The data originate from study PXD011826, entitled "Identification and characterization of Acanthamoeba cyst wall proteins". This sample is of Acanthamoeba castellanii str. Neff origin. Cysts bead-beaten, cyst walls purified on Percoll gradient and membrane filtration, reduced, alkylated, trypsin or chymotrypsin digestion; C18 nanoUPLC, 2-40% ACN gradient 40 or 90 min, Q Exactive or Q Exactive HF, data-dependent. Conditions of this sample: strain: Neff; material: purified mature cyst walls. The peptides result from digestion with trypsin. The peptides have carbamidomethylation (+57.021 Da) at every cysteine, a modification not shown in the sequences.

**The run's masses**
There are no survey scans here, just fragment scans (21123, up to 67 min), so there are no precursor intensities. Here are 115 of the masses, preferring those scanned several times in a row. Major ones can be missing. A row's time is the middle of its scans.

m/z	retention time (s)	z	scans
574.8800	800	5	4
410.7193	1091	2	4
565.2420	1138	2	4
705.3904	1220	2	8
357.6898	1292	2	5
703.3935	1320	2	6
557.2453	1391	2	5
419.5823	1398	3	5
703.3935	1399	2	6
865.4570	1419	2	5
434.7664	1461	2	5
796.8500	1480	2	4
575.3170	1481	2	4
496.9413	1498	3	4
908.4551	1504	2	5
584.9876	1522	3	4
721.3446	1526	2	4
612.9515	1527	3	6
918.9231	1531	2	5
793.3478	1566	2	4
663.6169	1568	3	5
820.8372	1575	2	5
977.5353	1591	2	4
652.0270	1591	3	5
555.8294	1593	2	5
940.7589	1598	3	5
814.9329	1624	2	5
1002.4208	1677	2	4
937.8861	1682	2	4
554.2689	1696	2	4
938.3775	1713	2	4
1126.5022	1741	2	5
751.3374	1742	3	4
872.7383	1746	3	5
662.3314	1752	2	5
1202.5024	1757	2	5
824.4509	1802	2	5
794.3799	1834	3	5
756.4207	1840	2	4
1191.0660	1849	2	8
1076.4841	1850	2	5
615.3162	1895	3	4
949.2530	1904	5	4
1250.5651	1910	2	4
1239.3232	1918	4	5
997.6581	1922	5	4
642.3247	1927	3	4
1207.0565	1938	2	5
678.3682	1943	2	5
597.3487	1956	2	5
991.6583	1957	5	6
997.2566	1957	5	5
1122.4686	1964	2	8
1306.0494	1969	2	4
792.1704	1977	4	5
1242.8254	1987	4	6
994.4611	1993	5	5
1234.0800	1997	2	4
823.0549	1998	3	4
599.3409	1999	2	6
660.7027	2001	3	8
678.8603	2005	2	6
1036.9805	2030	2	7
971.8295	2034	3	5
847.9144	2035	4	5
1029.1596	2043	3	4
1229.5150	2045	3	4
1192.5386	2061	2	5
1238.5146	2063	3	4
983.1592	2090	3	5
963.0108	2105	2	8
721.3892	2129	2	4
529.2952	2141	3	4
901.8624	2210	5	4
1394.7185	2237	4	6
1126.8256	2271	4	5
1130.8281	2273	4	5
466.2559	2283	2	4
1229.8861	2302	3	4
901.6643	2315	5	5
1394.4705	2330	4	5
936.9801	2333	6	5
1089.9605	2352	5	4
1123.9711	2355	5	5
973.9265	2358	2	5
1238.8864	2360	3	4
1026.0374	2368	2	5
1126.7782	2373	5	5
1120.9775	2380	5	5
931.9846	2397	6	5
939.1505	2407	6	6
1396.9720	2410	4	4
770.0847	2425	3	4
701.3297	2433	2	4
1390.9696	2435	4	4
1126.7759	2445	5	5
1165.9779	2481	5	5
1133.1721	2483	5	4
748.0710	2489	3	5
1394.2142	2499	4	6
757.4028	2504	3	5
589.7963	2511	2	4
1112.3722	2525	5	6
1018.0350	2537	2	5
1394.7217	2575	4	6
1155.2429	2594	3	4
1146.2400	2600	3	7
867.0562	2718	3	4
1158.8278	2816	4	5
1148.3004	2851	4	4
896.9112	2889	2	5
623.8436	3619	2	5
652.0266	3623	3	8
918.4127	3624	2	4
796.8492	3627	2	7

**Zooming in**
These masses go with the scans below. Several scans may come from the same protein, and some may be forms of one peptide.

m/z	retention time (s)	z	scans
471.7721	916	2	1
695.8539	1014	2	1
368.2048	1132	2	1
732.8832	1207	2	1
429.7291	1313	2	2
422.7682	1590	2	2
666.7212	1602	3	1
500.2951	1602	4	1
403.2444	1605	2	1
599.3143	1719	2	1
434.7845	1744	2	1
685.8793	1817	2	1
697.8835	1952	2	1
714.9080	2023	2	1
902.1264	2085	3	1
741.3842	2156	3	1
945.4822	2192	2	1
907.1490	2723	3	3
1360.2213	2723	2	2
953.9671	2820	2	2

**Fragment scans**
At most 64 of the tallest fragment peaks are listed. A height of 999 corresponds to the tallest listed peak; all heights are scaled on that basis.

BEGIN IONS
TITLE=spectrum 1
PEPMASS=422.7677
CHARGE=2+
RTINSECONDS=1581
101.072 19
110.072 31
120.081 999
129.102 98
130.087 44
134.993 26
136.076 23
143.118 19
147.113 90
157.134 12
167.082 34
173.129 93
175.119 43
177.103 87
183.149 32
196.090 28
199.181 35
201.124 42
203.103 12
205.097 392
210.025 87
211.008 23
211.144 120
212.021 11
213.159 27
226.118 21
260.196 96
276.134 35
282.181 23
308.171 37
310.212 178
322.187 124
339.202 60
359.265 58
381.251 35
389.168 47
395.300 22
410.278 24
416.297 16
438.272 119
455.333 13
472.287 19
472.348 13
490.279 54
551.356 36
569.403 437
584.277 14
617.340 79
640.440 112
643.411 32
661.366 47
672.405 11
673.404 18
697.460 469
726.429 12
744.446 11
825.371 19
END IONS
Shortlist:
  FGAPLVIK, 0.99
Fragment ions: 147.113 y1, 260.196 y2, 359.265 y3, 472.348 y4, 569.403 y5, 640.440 y6, 697.460 y7, 205.097 b2, 276.134 b3, 129.102 y1-H2O, 130.087 y1-NH3, 177.103 a2, 183.149 PL-CO internal, 211.144 PL internal, 213.159 LV internal, 226.118 GAP internal, 282.181 APL internal, 310.212 PLV internal, 339.202 GAPL internal, 381.251 APLV internal, 120.081 immonium F

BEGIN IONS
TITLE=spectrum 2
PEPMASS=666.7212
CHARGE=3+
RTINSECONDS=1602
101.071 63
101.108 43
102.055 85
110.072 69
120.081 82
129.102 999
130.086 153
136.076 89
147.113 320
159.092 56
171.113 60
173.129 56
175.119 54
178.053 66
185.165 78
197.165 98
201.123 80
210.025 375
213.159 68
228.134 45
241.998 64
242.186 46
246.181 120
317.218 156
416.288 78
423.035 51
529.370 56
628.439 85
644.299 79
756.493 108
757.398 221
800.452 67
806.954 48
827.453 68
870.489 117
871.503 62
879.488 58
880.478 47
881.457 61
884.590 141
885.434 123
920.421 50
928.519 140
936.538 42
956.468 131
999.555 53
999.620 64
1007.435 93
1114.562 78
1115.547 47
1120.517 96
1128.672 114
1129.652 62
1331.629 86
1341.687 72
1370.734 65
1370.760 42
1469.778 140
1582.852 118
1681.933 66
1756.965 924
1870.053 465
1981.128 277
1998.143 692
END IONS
Shortlist:
  KIGSLEEIEDKQVLVAVK, 0.99
Fragment ions: 147.113 y1, 246.181 y2, 317.218 y3, 416.288 y4, 529.370 y5, 628.439 y6, 756.493 y7, 884.590 y8, 999.620 y9, 1128.672 y10, 806.954 y14++, 1756.965 y16, 1870.053 y17, 242.186 b2, 757.398 b7, 870.489 b8, 1114.562 b10, 1469.778 b13, 1582.852 b14, 1681.933 b15, 129.102 y1-H2O, 130.086 y1-NH3, 101.108 a1, 1998.143 precursor, 171.113 IG internal, 173.129 SL-CO internal, 185.165 VL-CO internal, 201.123 SL internal, 213.159 VL internal, 228.134 QV internal, 101.071 immonium Q, 102.055 immonium E

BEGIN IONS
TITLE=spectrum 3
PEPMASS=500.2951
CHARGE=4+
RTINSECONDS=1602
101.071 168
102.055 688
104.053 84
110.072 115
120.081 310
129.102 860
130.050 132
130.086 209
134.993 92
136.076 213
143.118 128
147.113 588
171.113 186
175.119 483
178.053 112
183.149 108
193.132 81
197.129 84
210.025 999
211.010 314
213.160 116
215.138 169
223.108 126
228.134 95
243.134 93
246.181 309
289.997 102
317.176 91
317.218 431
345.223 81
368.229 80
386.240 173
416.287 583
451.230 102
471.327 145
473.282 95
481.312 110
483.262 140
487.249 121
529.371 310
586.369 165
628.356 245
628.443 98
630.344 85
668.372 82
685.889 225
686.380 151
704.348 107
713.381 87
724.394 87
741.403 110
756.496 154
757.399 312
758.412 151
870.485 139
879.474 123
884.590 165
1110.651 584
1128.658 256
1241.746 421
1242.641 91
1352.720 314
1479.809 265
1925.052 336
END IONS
The same neutral mass as scan 2, in a different charge state and at about the same time. Shared peaks include that scan's y2, y3, y4, y5, y6, y7, y8 and y10.
Shortlist:
  KIGSLEEIEDKQVLVAVK, 0.99
Fragment ions: 147.113 y1, 246.181 y2, 317.218 y3, 416.287 y4, 529.371 y5, 628.443 y6, 756.496 y7, 884.590 y8, 1128.658 y10, 1241.746 y11, 685.889 y12++, 386.240 b4, 628.356 b6, 757.399 b7, 870.485 b8, 1242.641 b11, 129.102 y1-H2O, 130.086 y1-NH3, 1110.651 y10-H2O, 741.403 y13-H2O++, 368.229 b4-H2O, 481.312 b5-H2O, 1352.720 b12-H2O, 143.118 IG-CO internal, 171.113 IG internal, 213.160 VL internal, 215.138 LE-CO internal, 228.134 QV internal, 243.134 LE internal, 101.071 immonium Q, 102.055 immonium E

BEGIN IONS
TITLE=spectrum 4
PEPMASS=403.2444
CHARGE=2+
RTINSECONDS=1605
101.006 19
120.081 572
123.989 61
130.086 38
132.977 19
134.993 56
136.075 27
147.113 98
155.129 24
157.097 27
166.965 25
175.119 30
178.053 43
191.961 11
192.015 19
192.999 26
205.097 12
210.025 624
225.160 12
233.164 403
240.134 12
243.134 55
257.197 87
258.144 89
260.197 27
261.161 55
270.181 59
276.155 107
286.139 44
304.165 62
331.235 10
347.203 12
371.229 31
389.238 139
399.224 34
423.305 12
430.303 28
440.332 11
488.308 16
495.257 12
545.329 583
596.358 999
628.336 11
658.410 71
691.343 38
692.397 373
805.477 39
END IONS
Shortlist:
  LFGVLEK, 0.99
Fragment ions: 147.113 y1, 276.155 y2, 389.238 y3, 488.308 y4, 545.329 y5, 692.397 y6, 261.161 b2, 130.086 y1-NH3, 258.144 y2-H2O, 371.229 y3-H2O, 233.164 a2, 805.477 precursor, 157.097 GV internal, 205.097 FG internal, 243.134 LE internal, 270.181 GVL internal, 304.165 FGV internal, 399.224 GVLE internal, 120.081 immonium F

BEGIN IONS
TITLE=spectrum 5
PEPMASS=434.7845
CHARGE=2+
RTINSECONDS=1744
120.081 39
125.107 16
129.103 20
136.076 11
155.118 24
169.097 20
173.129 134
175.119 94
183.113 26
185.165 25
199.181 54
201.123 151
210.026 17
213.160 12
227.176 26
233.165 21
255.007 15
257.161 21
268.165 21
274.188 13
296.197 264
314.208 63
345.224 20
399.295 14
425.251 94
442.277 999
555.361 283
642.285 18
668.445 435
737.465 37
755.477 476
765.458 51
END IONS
Shortlist:
  LSLLPAVR, 0.99
Fragment ions: 175.119 y1, 274.188 y2, 345.224 y3, 442.277 y4, 555.361 y5, 668.445 y6, 755.477 y7, 201.123 b2, 314.208 b3, 257.161 y2-NH3, 425.251 y4-NH3, 737.465 y7-H2O, 183.113 b2-H2O, 296.197 b3-H2O, 173.129 a2, 169.097 PA internal, 199.181 LL-CO internal, 227.176 LL internal, 268.165 PAV internal

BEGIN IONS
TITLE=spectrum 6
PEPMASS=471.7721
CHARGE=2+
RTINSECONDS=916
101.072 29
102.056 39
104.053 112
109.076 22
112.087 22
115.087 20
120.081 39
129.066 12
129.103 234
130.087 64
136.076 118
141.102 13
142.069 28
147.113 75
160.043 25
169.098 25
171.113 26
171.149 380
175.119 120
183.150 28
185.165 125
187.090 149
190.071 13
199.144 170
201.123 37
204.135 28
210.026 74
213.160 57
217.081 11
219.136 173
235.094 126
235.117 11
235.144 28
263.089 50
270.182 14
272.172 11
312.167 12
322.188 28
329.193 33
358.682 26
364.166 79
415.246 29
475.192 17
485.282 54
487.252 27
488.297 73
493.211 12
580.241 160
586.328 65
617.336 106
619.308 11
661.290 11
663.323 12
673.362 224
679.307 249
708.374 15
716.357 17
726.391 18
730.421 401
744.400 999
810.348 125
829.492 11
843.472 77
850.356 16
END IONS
Shortlist:
  VVASTGVGPR, 0.99
Fragment ions: 175.119 y1, 272.172 y2, 329.193 y3, 485.282 y5, 586.328 y6, 673.362 y7, 744.400 y8, 843.472 y9, 199.144 b2, 270.182 b3, 312.167 y3-NH3, 726.391 y8-H2O, 171.149 a2, 171.113 VA internal, 112.087 immonium R-NH3

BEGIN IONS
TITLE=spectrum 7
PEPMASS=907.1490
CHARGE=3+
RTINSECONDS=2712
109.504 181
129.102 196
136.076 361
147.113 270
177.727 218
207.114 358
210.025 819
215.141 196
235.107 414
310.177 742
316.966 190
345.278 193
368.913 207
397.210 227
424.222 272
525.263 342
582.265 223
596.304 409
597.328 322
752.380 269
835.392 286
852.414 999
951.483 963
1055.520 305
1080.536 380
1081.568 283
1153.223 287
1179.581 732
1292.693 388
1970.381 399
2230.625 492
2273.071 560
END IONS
Shortlist:
  AYPLADNQLSIQLLDLVQQATNYK, 0.90
Fragment ions: 147.113 y1, 310.177 y2, 424.222 y3, 525.263 y4, 596.304 y5, 852.414 y7, 951.483 y8, 1179.581 y10, 1292.693 y11, 235.107 b2, 129.102 y1-H2O, 835.392 y7-NH3, 1055.520 b10-H2O, 207.114 a2, 397.210 PLAD internal, 136.076 immonium Y

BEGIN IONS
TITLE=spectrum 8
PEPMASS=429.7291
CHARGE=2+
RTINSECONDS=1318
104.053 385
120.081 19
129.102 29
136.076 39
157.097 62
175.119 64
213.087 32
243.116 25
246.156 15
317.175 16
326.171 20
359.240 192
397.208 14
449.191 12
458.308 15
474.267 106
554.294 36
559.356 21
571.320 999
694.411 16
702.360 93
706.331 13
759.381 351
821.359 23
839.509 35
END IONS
Shortlist:
  VGMPDIAR, 0.99
Fragment ions: 175.119 y1, 246.156 y2, 359.240 y3, 474.267 y4, 571.320 y5, 702.360 y6, 759.381 y7, 157.097 b2, 554.294 y5-NH3, 129.102 a2, 213.087 PD internal, 326.171 PDI internal, 397.208 PDIA internal, 104.053 immonium M

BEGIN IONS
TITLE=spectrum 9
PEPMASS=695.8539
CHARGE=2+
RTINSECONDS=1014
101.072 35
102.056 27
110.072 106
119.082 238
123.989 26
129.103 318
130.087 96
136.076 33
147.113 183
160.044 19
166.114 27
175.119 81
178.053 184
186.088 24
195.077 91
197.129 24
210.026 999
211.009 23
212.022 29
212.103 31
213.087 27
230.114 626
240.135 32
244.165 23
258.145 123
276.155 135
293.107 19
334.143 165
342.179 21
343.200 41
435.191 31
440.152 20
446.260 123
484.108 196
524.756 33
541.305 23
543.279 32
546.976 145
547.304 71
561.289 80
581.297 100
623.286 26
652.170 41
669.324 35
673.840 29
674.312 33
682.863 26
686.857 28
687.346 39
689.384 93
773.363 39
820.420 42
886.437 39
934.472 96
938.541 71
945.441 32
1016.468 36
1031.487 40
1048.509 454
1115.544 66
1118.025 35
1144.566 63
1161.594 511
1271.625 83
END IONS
Shortlist:
  TQINNMKDAVEK, 0.99
Fragment ions: 147.113 y1, 276.155 y2, 446.260 y4, 561.289 y5, 689.384 y6, 820.420 y7, 934.472 y8, 1048.509 y9, 524.756 y9++, 1161.594 y10, 581.297 y10++, 230.114 b2, 343.200 b3, 945.441 b8, 1016.468 b9, 1115.544 b10, 129.103 y1-H2O, 130.087 y1-NH3, 258.145 y2-H2O, 543.279 y5-H2O, 1031.487 y9-NH3, 1144.566 y10-NH3, 1271.625 y11-H2O, 212.103 b2-H2O, 213.087 b2-NH3, 686.857 precursor-H2O++, 687.346 precursor-NH3++, 342.179 INN internal, 101.072 immonium Q, 102.056 immonium E

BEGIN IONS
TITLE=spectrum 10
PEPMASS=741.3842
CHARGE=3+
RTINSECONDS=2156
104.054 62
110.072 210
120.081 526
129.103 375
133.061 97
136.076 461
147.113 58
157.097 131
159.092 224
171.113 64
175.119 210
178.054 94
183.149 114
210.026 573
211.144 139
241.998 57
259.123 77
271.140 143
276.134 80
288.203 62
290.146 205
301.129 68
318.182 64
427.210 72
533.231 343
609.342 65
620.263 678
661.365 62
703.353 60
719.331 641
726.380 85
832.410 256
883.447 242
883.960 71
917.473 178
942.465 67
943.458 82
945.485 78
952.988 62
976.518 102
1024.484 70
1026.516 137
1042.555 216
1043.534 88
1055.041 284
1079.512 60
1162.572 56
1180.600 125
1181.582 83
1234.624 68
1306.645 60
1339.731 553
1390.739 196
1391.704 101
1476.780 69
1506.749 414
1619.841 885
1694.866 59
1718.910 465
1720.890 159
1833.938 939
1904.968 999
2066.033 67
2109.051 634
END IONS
Shortlist:
  GVNWAAFHPSLPLIVSGADDR, 0.99
Fragment ions: 175.119 y1, 290.146 y2, 533.231 y5, 620.263 y6, 719.331 y7, 832.410 y8, 1042.555 y10, 1339.731 y13, 1476.780 y14, 1694.866 y16, 976.518 y18++, 2066.033 y19, 157.097 b2, 271.140 b3, 1180.600 b11, 1390.739 b13, 661.365 y13-H2O++, 1162.572 b11-H2O, 129.103 a2, 427.210 AAFH internal, 110.072 immonium H, 120.081 immonium F, 159.092 immonium W

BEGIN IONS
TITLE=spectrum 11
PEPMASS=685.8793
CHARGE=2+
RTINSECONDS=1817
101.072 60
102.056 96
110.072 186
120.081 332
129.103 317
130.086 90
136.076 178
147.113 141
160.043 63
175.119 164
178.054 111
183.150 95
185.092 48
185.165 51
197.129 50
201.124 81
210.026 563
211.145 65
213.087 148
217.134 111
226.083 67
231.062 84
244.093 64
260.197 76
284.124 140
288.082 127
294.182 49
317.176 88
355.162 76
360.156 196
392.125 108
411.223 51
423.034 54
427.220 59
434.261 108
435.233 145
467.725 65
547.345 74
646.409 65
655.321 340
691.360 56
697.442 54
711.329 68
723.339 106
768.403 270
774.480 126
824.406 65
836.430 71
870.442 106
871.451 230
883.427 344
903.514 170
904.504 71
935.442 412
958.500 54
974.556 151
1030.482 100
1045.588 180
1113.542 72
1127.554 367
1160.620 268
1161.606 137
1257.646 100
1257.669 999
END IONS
Shortlist:
  IPDAAEQVISSIK, 0.99
Fragment ions: 147.113 y1, 260.197 y2, 434.261 y4, 547.345 y5, 646.409 y6, 774.480 y7, 903.514 y8, 974.556 y9, 1045.588 y10, 1160.620 y11, 1257.669 y12, 211.145 b2, 129.103 y1-H2O, 130.086 y1-NH3, 183.150 a2, 284.124 PDA internal, 355.162 PDAA internal, 101.072 immonium Q, 102.056 immonium E

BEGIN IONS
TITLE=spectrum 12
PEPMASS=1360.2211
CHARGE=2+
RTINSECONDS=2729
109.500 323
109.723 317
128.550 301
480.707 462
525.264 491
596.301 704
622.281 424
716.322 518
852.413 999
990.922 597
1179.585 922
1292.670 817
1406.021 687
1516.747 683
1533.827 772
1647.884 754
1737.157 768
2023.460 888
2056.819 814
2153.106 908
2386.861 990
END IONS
Same neutral mass as scan 7, at another charge and at about the same time. The peaks in common include that scan's y4, y5, y7, y10 and y11.
Shortlist:
  AYPLADNQLSIQLLDLVQQATNYK, 0.90
Fragment ions: 525.264 y4, 596.301 y5, 852.413 y7, 1179.585 y10, 1292.670 y11, 1533.827 y13

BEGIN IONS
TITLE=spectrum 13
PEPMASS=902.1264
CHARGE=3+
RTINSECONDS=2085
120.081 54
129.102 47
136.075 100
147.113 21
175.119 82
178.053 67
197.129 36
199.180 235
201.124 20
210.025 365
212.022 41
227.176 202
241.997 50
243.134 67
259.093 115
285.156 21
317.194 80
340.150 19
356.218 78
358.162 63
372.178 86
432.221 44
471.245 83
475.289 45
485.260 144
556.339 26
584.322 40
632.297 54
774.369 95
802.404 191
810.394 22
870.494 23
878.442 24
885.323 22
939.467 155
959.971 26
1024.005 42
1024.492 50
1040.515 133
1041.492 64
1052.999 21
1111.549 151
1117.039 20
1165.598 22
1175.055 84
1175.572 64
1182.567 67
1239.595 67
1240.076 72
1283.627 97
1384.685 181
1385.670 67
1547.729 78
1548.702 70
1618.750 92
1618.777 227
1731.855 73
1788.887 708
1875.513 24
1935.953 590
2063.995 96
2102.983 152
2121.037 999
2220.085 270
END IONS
Shortlist:
  ILEEVGQFGLAYTTAATHGLAEDAAR, 0.99
Fragment ions: 175.119 y1, 317.194 y3, 432.221 y4, 632.297 y6, 802.404 y8, 939.467 y9, 1040.515 y10, 1111.549 y11, 1182.567 y12, 1283.627 y13, 1384.685 y14, 1547.729 y15, 774.369 y15++, 1618.777 y16, 1731.855 y17, 1788.887 y18, 1935.953 y19, 2063.995 y20, 2121.037 y21, 2220.085 y22, 1175.055 y23++, 1239.595 y24++, 227.176 b2, 356.218 b3, 485.260 b4, 584.322 b5, 959.971 y19-NH3++, 1024.005 y20-NH3++, 2102.983 y21-H2O, 199.180 a2, 243.134 LE internal, 259.093 EE internal, 285.156 VGQ internal, 340.150 EEV-H2O internal, 358.162 EEV internal, 372.178 LEE internal, 471.245 LEEV internal, 120.081 immonium F, 136.075 immonium Y

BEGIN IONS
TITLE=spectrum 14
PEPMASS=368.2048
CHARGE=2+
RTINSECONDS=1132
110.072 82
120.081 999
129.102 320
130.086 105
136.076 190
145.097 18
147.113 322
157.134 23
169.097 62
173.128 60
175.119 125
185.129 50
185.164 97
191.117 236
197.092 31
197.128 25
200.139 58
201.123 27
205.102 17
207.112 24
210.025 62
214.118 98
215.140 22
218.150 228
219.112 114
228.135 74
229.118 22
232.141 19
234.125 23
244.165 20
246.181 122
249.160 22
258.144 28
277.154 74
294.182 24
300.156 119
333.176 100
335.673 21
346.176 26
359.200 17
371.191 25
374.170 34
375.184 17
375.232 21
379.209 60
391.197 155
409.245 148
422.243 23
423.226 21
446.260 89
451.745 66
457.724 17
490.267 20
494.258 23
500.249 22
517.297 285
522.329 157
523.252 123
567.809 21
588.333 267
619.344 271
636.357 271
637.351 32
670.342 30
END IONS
Shortlist:
  FAALDAK, 0.98
Fragment ions: 147.113 y1, 218.150 y2, 333.176 y3, 446.260 y4, 517.297 y5, 588.333 y6, 219.112 b2, 129.102 y1-H2O, 130.086 y1-NH3, 200.139 y2-H2O, 201.123 y2-NH3, 500.249 b5-H2O, 191.117 a2, 359.200 precursor-H2O++, 157.134 AL-CO internal, 185.129 AL internal, 229.118 LD internal, 300.156 ALD internal, 371.191 AALD internal, 120.081 immonium F

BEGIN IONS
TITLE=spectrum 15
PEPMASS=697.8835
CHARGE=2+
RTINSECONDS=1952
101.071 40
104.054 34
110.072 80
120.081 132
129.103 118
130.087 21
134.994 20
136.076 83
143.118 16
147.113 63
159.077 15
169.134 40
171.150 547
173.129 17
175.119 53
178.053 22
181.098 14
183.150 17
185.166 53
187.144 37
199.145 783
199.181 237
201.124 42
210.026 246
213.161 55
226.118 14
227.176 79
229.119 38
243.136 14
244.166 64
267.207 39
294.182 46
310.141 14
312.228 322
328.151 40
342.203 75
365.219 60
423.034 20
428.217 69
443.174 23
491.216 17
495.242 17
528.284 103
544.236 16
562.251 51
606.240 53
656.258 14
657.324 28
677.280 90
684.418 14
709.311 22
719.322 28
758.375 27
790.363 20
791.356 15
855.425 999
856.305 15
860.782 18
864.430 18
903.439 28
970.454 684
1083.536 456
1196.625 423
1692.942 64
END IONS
Shortlist:
  VVLIDPTEYAFK, 0.99
Fragment ions: 147.113 y1, 294.182 y2, 365.219 y3, 528.284 y4, 657.324 y5, 758.375 y6, 855.425 y7, 428.217 y7++, 970.454 y8, 1083.536 y9, 1196.625 y10, 199.145 b2, 312.228 b3, 129.103 y1-H2O, 130.087 y1-NH3, 171.150 a2, 185.166 VL-CO internal, 199.181 LI-CO internal, 201.124 ID-CO internal, 213.161 VL internal, 227.176 LI internal, 229.119 ID internal, 310.141 PTE-H2O internal, 328.151 PTE internal, 342.203 LID internal, 491.216 PTEY internal, 562.251 PTEYA internal, 120.081 immonium F, 136.076 immonium Y

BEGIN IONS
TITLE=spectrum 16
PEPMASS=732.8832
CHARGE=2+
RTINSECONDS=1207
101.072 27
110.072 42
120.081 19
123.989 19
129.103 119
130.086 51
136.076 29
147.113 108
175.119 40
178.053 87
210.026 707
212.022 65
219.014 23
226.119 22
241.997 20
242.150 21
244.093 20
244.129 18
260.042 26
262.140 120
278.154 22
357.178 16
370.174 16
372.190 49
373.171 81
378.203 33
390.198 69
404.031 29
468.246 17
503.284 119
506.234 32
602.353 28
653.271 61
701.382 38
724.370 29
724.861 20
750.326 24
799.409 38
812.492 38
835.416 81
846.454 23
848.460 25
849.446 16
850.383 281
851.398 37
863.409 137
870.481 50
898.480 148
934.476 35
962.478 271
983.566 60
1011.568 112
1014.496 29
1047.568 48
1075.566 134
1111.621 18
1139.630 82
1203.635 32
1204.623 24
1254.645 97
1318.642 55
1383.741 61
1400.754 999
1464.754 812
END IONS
Shortlist: no reliable match

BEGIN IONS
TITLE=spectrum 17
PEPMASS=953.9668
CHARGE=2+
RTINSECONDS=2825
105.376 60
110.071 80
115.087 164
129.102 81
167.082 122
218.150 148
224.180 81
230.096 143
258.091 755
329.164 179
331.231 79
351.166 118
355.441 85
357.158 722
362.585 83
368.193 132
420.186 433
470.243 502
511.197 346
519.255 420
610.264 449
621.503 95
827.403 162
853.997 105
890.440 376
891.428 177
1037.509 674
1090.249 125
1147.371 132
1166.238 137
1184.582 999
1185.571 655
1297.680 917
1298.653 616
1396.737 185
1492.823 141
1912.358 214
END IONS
Shortlist: none found

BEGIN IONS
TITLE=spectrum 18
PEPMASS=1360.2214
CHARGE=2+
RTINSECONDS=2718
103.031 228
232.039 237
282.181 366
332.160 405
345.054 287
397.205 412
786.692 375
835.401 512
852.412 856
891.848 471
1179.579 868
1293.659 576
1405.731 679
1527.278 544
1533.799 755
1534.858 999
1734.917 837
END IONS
The same precursor as scan 12 and at about the same time. Shared peaks include scan 12's y7, y10 and y13.
Shortlist:
  AYPLADNQLSIQLLDLVQQATNYK, 0.60
Fragment ions: 852.412 y7, 1179.579 y10, 1533.799 y13, 332.160 b3, 835.401 y7-NH3, 282.181 PLA internal, 397.205 PLAD internal

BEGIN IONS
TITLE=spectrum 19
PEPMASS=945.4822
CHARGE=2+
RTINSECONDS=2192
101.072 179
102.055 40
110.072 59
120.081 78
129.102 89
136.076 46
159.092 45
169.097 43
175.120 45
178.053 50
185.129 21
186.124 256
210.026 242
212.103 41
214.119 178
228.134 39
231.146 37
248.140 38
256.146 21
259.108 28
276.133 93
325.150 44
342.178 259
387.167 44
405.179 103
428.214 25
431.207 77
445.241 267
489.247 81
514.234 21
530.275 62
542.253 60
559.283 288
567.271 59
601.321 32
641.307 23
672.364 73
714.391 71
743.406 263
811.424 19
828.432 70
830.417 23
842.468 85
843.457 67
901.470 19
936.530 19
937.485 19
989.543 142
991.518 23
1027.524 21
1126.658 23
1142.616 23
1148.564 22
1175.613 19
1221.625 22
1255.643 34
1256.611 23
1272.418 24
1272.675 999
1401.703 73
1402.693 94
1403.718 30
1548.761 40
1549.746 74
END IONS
Shortlist:
  NVQFEPWFVAINPNSK, 0.99
Fragment ions: 445.241 y4, 559.283 y5, 672.364 y6, 743.406 y7, 842.468 y8, 989.543 y9, 1175.613 y10, 1272.675 y11, 1401.703 y12, 214.119 b2, 342.178 b3, 489.247 b4, 129.102 y1-H2O, 428.214 y4-NH3, 542.253 y5-NH3, 1255.643 y11-NH3, 830.417 y14-NH3++, 325.150 b3-NH3, 186.124 a2, 185.129 AI internal, 212.103 NP internal, 228.134 VQ internal, 248.140 QF-CO internal, 276.133 QF internal, 387.167 QFE-H2O internal, 405.179 QFE internal, 431.207 PWF internal, 530.275 PWFV internal, 101.072 immonium Q, 102.055 immonium E, 120.081 immonium F, 159.092 immonium W

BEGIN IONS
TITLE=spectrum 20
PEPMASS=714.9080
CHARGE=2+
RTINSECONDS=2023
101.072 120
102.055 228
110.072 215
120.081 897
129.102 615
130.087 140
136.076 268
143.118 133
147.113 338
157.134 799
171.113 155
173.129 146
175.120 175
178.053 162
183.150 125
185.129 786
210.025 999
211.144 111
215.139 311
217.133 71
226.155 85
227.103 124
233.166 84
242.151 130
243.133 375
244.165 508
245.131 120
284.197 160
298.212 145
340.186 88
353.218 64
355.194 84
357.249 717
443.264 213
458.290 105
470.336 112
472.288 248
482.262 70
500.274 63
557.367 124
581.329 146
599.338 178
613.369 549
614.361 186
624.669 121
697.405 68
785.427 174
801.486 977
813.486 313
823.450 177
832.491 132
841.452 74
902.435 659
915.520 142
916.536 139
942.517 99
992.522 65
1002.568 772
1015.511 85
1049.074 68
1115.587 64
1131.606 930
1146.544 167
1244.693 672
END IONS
Shortlist:
  AIIESNPFSLPIK, 0.95
Fragment ions: 147.113 y1, 357.249 y3, 470.336 y4, 557.367 y5, 801.486 y7, 915.520 y8, 1002.568 y9, 1131.606 y10, 1244.693 y11, 185.129 b2, 298.212 b3, 129.102 y1-H2O, 130.087 y1-NH3, 157.134 a2, 183.150 LP-CO internal, 211.144 LP internal, 215.139 IE-CO internal, 217.133 PF-CO internal, 243.133 IE internal, 245.131 PF internal, 102.055 immonium E, 120.081 immonium F

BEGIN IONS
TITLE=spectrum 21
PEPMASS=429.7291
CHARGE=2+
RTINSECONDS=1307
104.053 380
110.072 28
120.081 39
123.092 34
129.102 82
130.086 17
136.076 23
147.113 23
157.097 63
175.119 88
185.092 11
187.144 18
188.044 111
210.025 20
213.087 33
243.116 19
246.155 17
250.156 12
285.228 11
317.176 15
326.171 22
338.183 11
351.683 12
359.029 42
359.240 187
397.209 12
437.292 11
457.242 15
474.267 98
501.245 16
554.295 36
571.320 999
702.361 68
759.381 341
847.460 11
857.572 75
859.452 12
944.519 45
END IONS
The same precursor as scan 8 and at about the same time. The peaks in common include that scan's b2, y1, y2, y3, y4, y5, y6 and y7.
Shortlist:
  VGMPDIAR, 0.99
Fragment ions: 175.119 y1, 246.155 y2, 359.240 y3, 474.267 y4, 571.320 y5, 702.361 y6, 351.683 y6++, 759.381 y7, 157.097 b2, 457.242 y4-NH3, 554.295 y5-NH3, 129.102 a2, 185.092 PD-CO internal, 213.087 PD internal, 326.171 PDI internal, 397.209 PDIA internal, 104.053 immonium M

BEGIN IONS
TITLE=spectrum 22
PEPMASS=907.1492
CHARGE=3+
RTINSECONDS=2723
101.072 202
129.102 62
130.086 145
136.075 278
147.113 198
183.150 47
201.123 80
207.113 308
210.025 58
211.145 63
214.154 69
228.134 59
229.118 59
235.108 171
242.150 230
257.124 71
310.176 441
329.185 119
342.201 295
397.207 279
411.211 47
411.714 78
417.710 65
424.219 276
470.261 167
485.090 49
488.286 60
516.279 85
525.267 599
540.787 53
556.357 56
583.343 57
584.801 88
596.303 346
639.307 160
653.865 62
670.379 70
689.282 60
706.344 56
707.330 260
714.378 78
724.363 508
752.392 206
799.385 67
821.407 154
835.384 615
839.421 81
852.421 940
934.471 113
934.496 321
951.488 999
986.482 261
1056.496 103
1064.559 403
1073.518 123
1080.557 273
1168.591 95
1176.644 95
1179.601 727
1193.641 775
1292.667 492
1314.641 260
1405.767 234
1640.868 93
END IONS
The same precursor as scan 7 and at about the same time. The peaks in common include that scan's y1, y2, y3, y4, y5, y7, y8 and y10.
Shortlist:
  AYPLADNQLSIQLLDLVQQATNYK, 0.99
Fragment ions: 147.113 y1, 310.176 y2, 424.219 y3, 525.267 y4, 596.303 y5, 724.363 y6, 852.421 y7, 951.488 y8, 1179.601 y10, 1405.767 y12, 235.108 b2, 516.279 b5, 1073.518 b10, 129.102 y1-H2O, 130.086 y1-NH3, 706.344 y6-H2O, 707.330 y6-NH3, 417.710 y7-H2O++, 934.471 y8-NH3, 1056.496 b10-NH3, 1168.591 b11-H2O, 207.113 a2, 488.286 a5, 183.150 PL-CO internal, 201.123 LS internal, 211.145 PL internal, 214.154 QL-CO internal, 228.134 VQ internal, 229.118 LD internal, 242.150 QL internal, 257.124 QQ internal, 342.201 LLD internal, 397.207 PLAD internal, 470.261 QLLD internal, 639.307 PLADNQ internal, 101.072 immonium Q, 136.075 immonium Y

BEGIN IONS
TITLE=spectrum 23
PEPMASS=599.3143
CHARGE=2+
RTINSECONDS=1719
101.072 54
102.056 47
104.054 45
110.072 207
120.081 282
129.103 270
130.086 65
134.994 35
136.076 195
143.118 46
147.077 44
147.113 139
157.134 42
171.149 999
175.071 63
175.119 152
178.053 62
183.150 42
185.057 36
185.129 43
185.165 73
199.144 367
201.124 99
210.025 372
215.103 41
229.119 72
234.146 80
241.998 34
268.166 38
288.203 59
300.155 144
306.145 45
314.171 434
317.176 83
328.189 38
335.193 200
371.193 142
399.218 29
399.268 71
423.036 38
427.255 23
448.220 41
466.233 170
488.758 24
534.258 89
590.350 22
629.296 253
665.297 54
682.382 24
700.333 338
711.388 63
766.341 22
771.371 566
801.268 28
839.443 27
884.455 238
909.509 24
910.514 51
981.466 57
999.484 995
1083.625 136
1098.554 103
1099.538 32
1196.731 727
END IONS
Shortlist:
  VVGEIMAYTSK, 0.98
Fragment ions: 147.113 y1, 234.146 y2, 335.193 y3, 700.333 y6, 999.484 y9, 1098.554 y10, 199.144 b2, 129.103 y1-H2O, 130.086 y1-NH3, 981.466 y9-H2O, 171.149 a2, 300.155 GEI internal, 102.056 immonium E, 104.054 immonium M, 136.076 immonium Y

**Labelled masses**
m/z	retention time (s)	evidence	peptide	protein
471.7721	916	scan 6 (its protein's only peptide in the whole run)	VVASTGVGPR	Calciumbinding mitochondrial carrier protein (L8H1J4) (rests on one peptide)
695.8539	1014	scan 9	TQINNMKDAVEK	Ribosomal protein L7Ae/L30e/S12e/Gadd45 family protein (L8GS62)
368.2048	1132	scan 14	FAALDAK	Coatomer subunit alpha (L8GEB3)
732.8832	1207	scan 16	not assigned	-
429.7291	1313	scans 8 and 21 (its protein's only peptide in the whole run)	VGMPDIAR	Uncharacterized protein (L8HDB0) (rests on one peptide)
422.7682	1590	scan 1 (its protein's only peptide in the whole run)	FGAPLVIK	alcohol dehydrogenase (L8H3J6) (rests on one peptide)
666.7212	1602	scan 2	KIGSLEEIEDKQVLVAVK	Doublecortin protein (L8GVW9)
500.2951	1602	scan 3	KIGSLEEIEDKQVLVAVK	Doublecortin protein (L8GVW9)
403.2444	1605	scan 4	LFGVLEK	Glutathione Stransferase domain containing protein (L8HEI7)
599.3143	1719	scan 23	VVGEIMAYTSK	methylmalonyl-CoA mutase (L8GVQ4)
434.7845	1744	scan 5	LSLLPAVR	Doublecortin protein (L8GVW9)
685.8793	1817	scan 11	IPDAAEQVISSIK	methylmalonyl-CoA mutase (L8GVQ4)
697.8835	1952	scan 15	VVLIDPTEYAFK	Coatomer subunit alpha (L8GEB3)
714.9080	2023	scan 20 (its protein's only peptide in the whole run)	AIIESNPFSLPIK	Carboxylic ester hydrolase (L8H8H3) (rests on one peptide)
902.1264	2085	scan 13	ILEEVGQFGLAYTTAATHGLAEDAAR	Coatomer subunit alpha (L8GEB3)
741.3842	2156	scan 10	GVNWAAFHPSLPLIVSGADDR	Coatomer subunit alpha (L8GEB3)
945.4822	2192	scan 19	NVQFEPWFVAINPNSK	Glutathione Stransferase domain containing protein (L8HEI7)
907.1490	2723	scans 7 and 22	AYPLADNQLSIQLLDLVQQATNYK	Ribosomal protein L7Ae/L30e/S12e/Gadd45 family protein (L8GS62)
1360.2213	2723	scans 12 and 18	AYPLADNQLSIQLLDLVQQATNYK	Ribosomal protein L7Ae/L30e/S12e/Gadd45 family protein (L8GS62)
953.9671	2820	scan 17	not assigned	-

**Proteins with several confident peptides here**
- Scans 2, 3 and 5: 2 peptides of Doublecortin protein (ACA1_120250, L8GVW9). These scans cover residues 61-68 and 77-94 of its 115 residues.
- Scans 4 and 19: 2 peptides of Glutathione Stransferase domain containing protein (ACA1_075230, L8HEI7). These scans cover residues 46-61 and 150-156 of its 222 residues.
- Scans 7, 9, 12 and 22: 2 peptides of Ribosomal protein L7Ae/L30e/S12e/Gadd45 family protein (ACA1_223050, L8GS62). These scans cover residues 9-32 and 113-124 of its 127 residues. Scan 18 may belong here too.
- Scans 10, 13, 14 and 15: 4 peptides of Coatomer subunit alpha (ACA1_048490, L8GEB3). These scans cover residues 207-227, 421-427, 586-597 and 747-772 of its 1217 residues.
- Scans 11 and 23: 2 peptides of methylmalonyl-CoA mutase (ACA1_060510, L8GVQ4). These scans cover residues 224-234 and 686-698 of its 709 residues.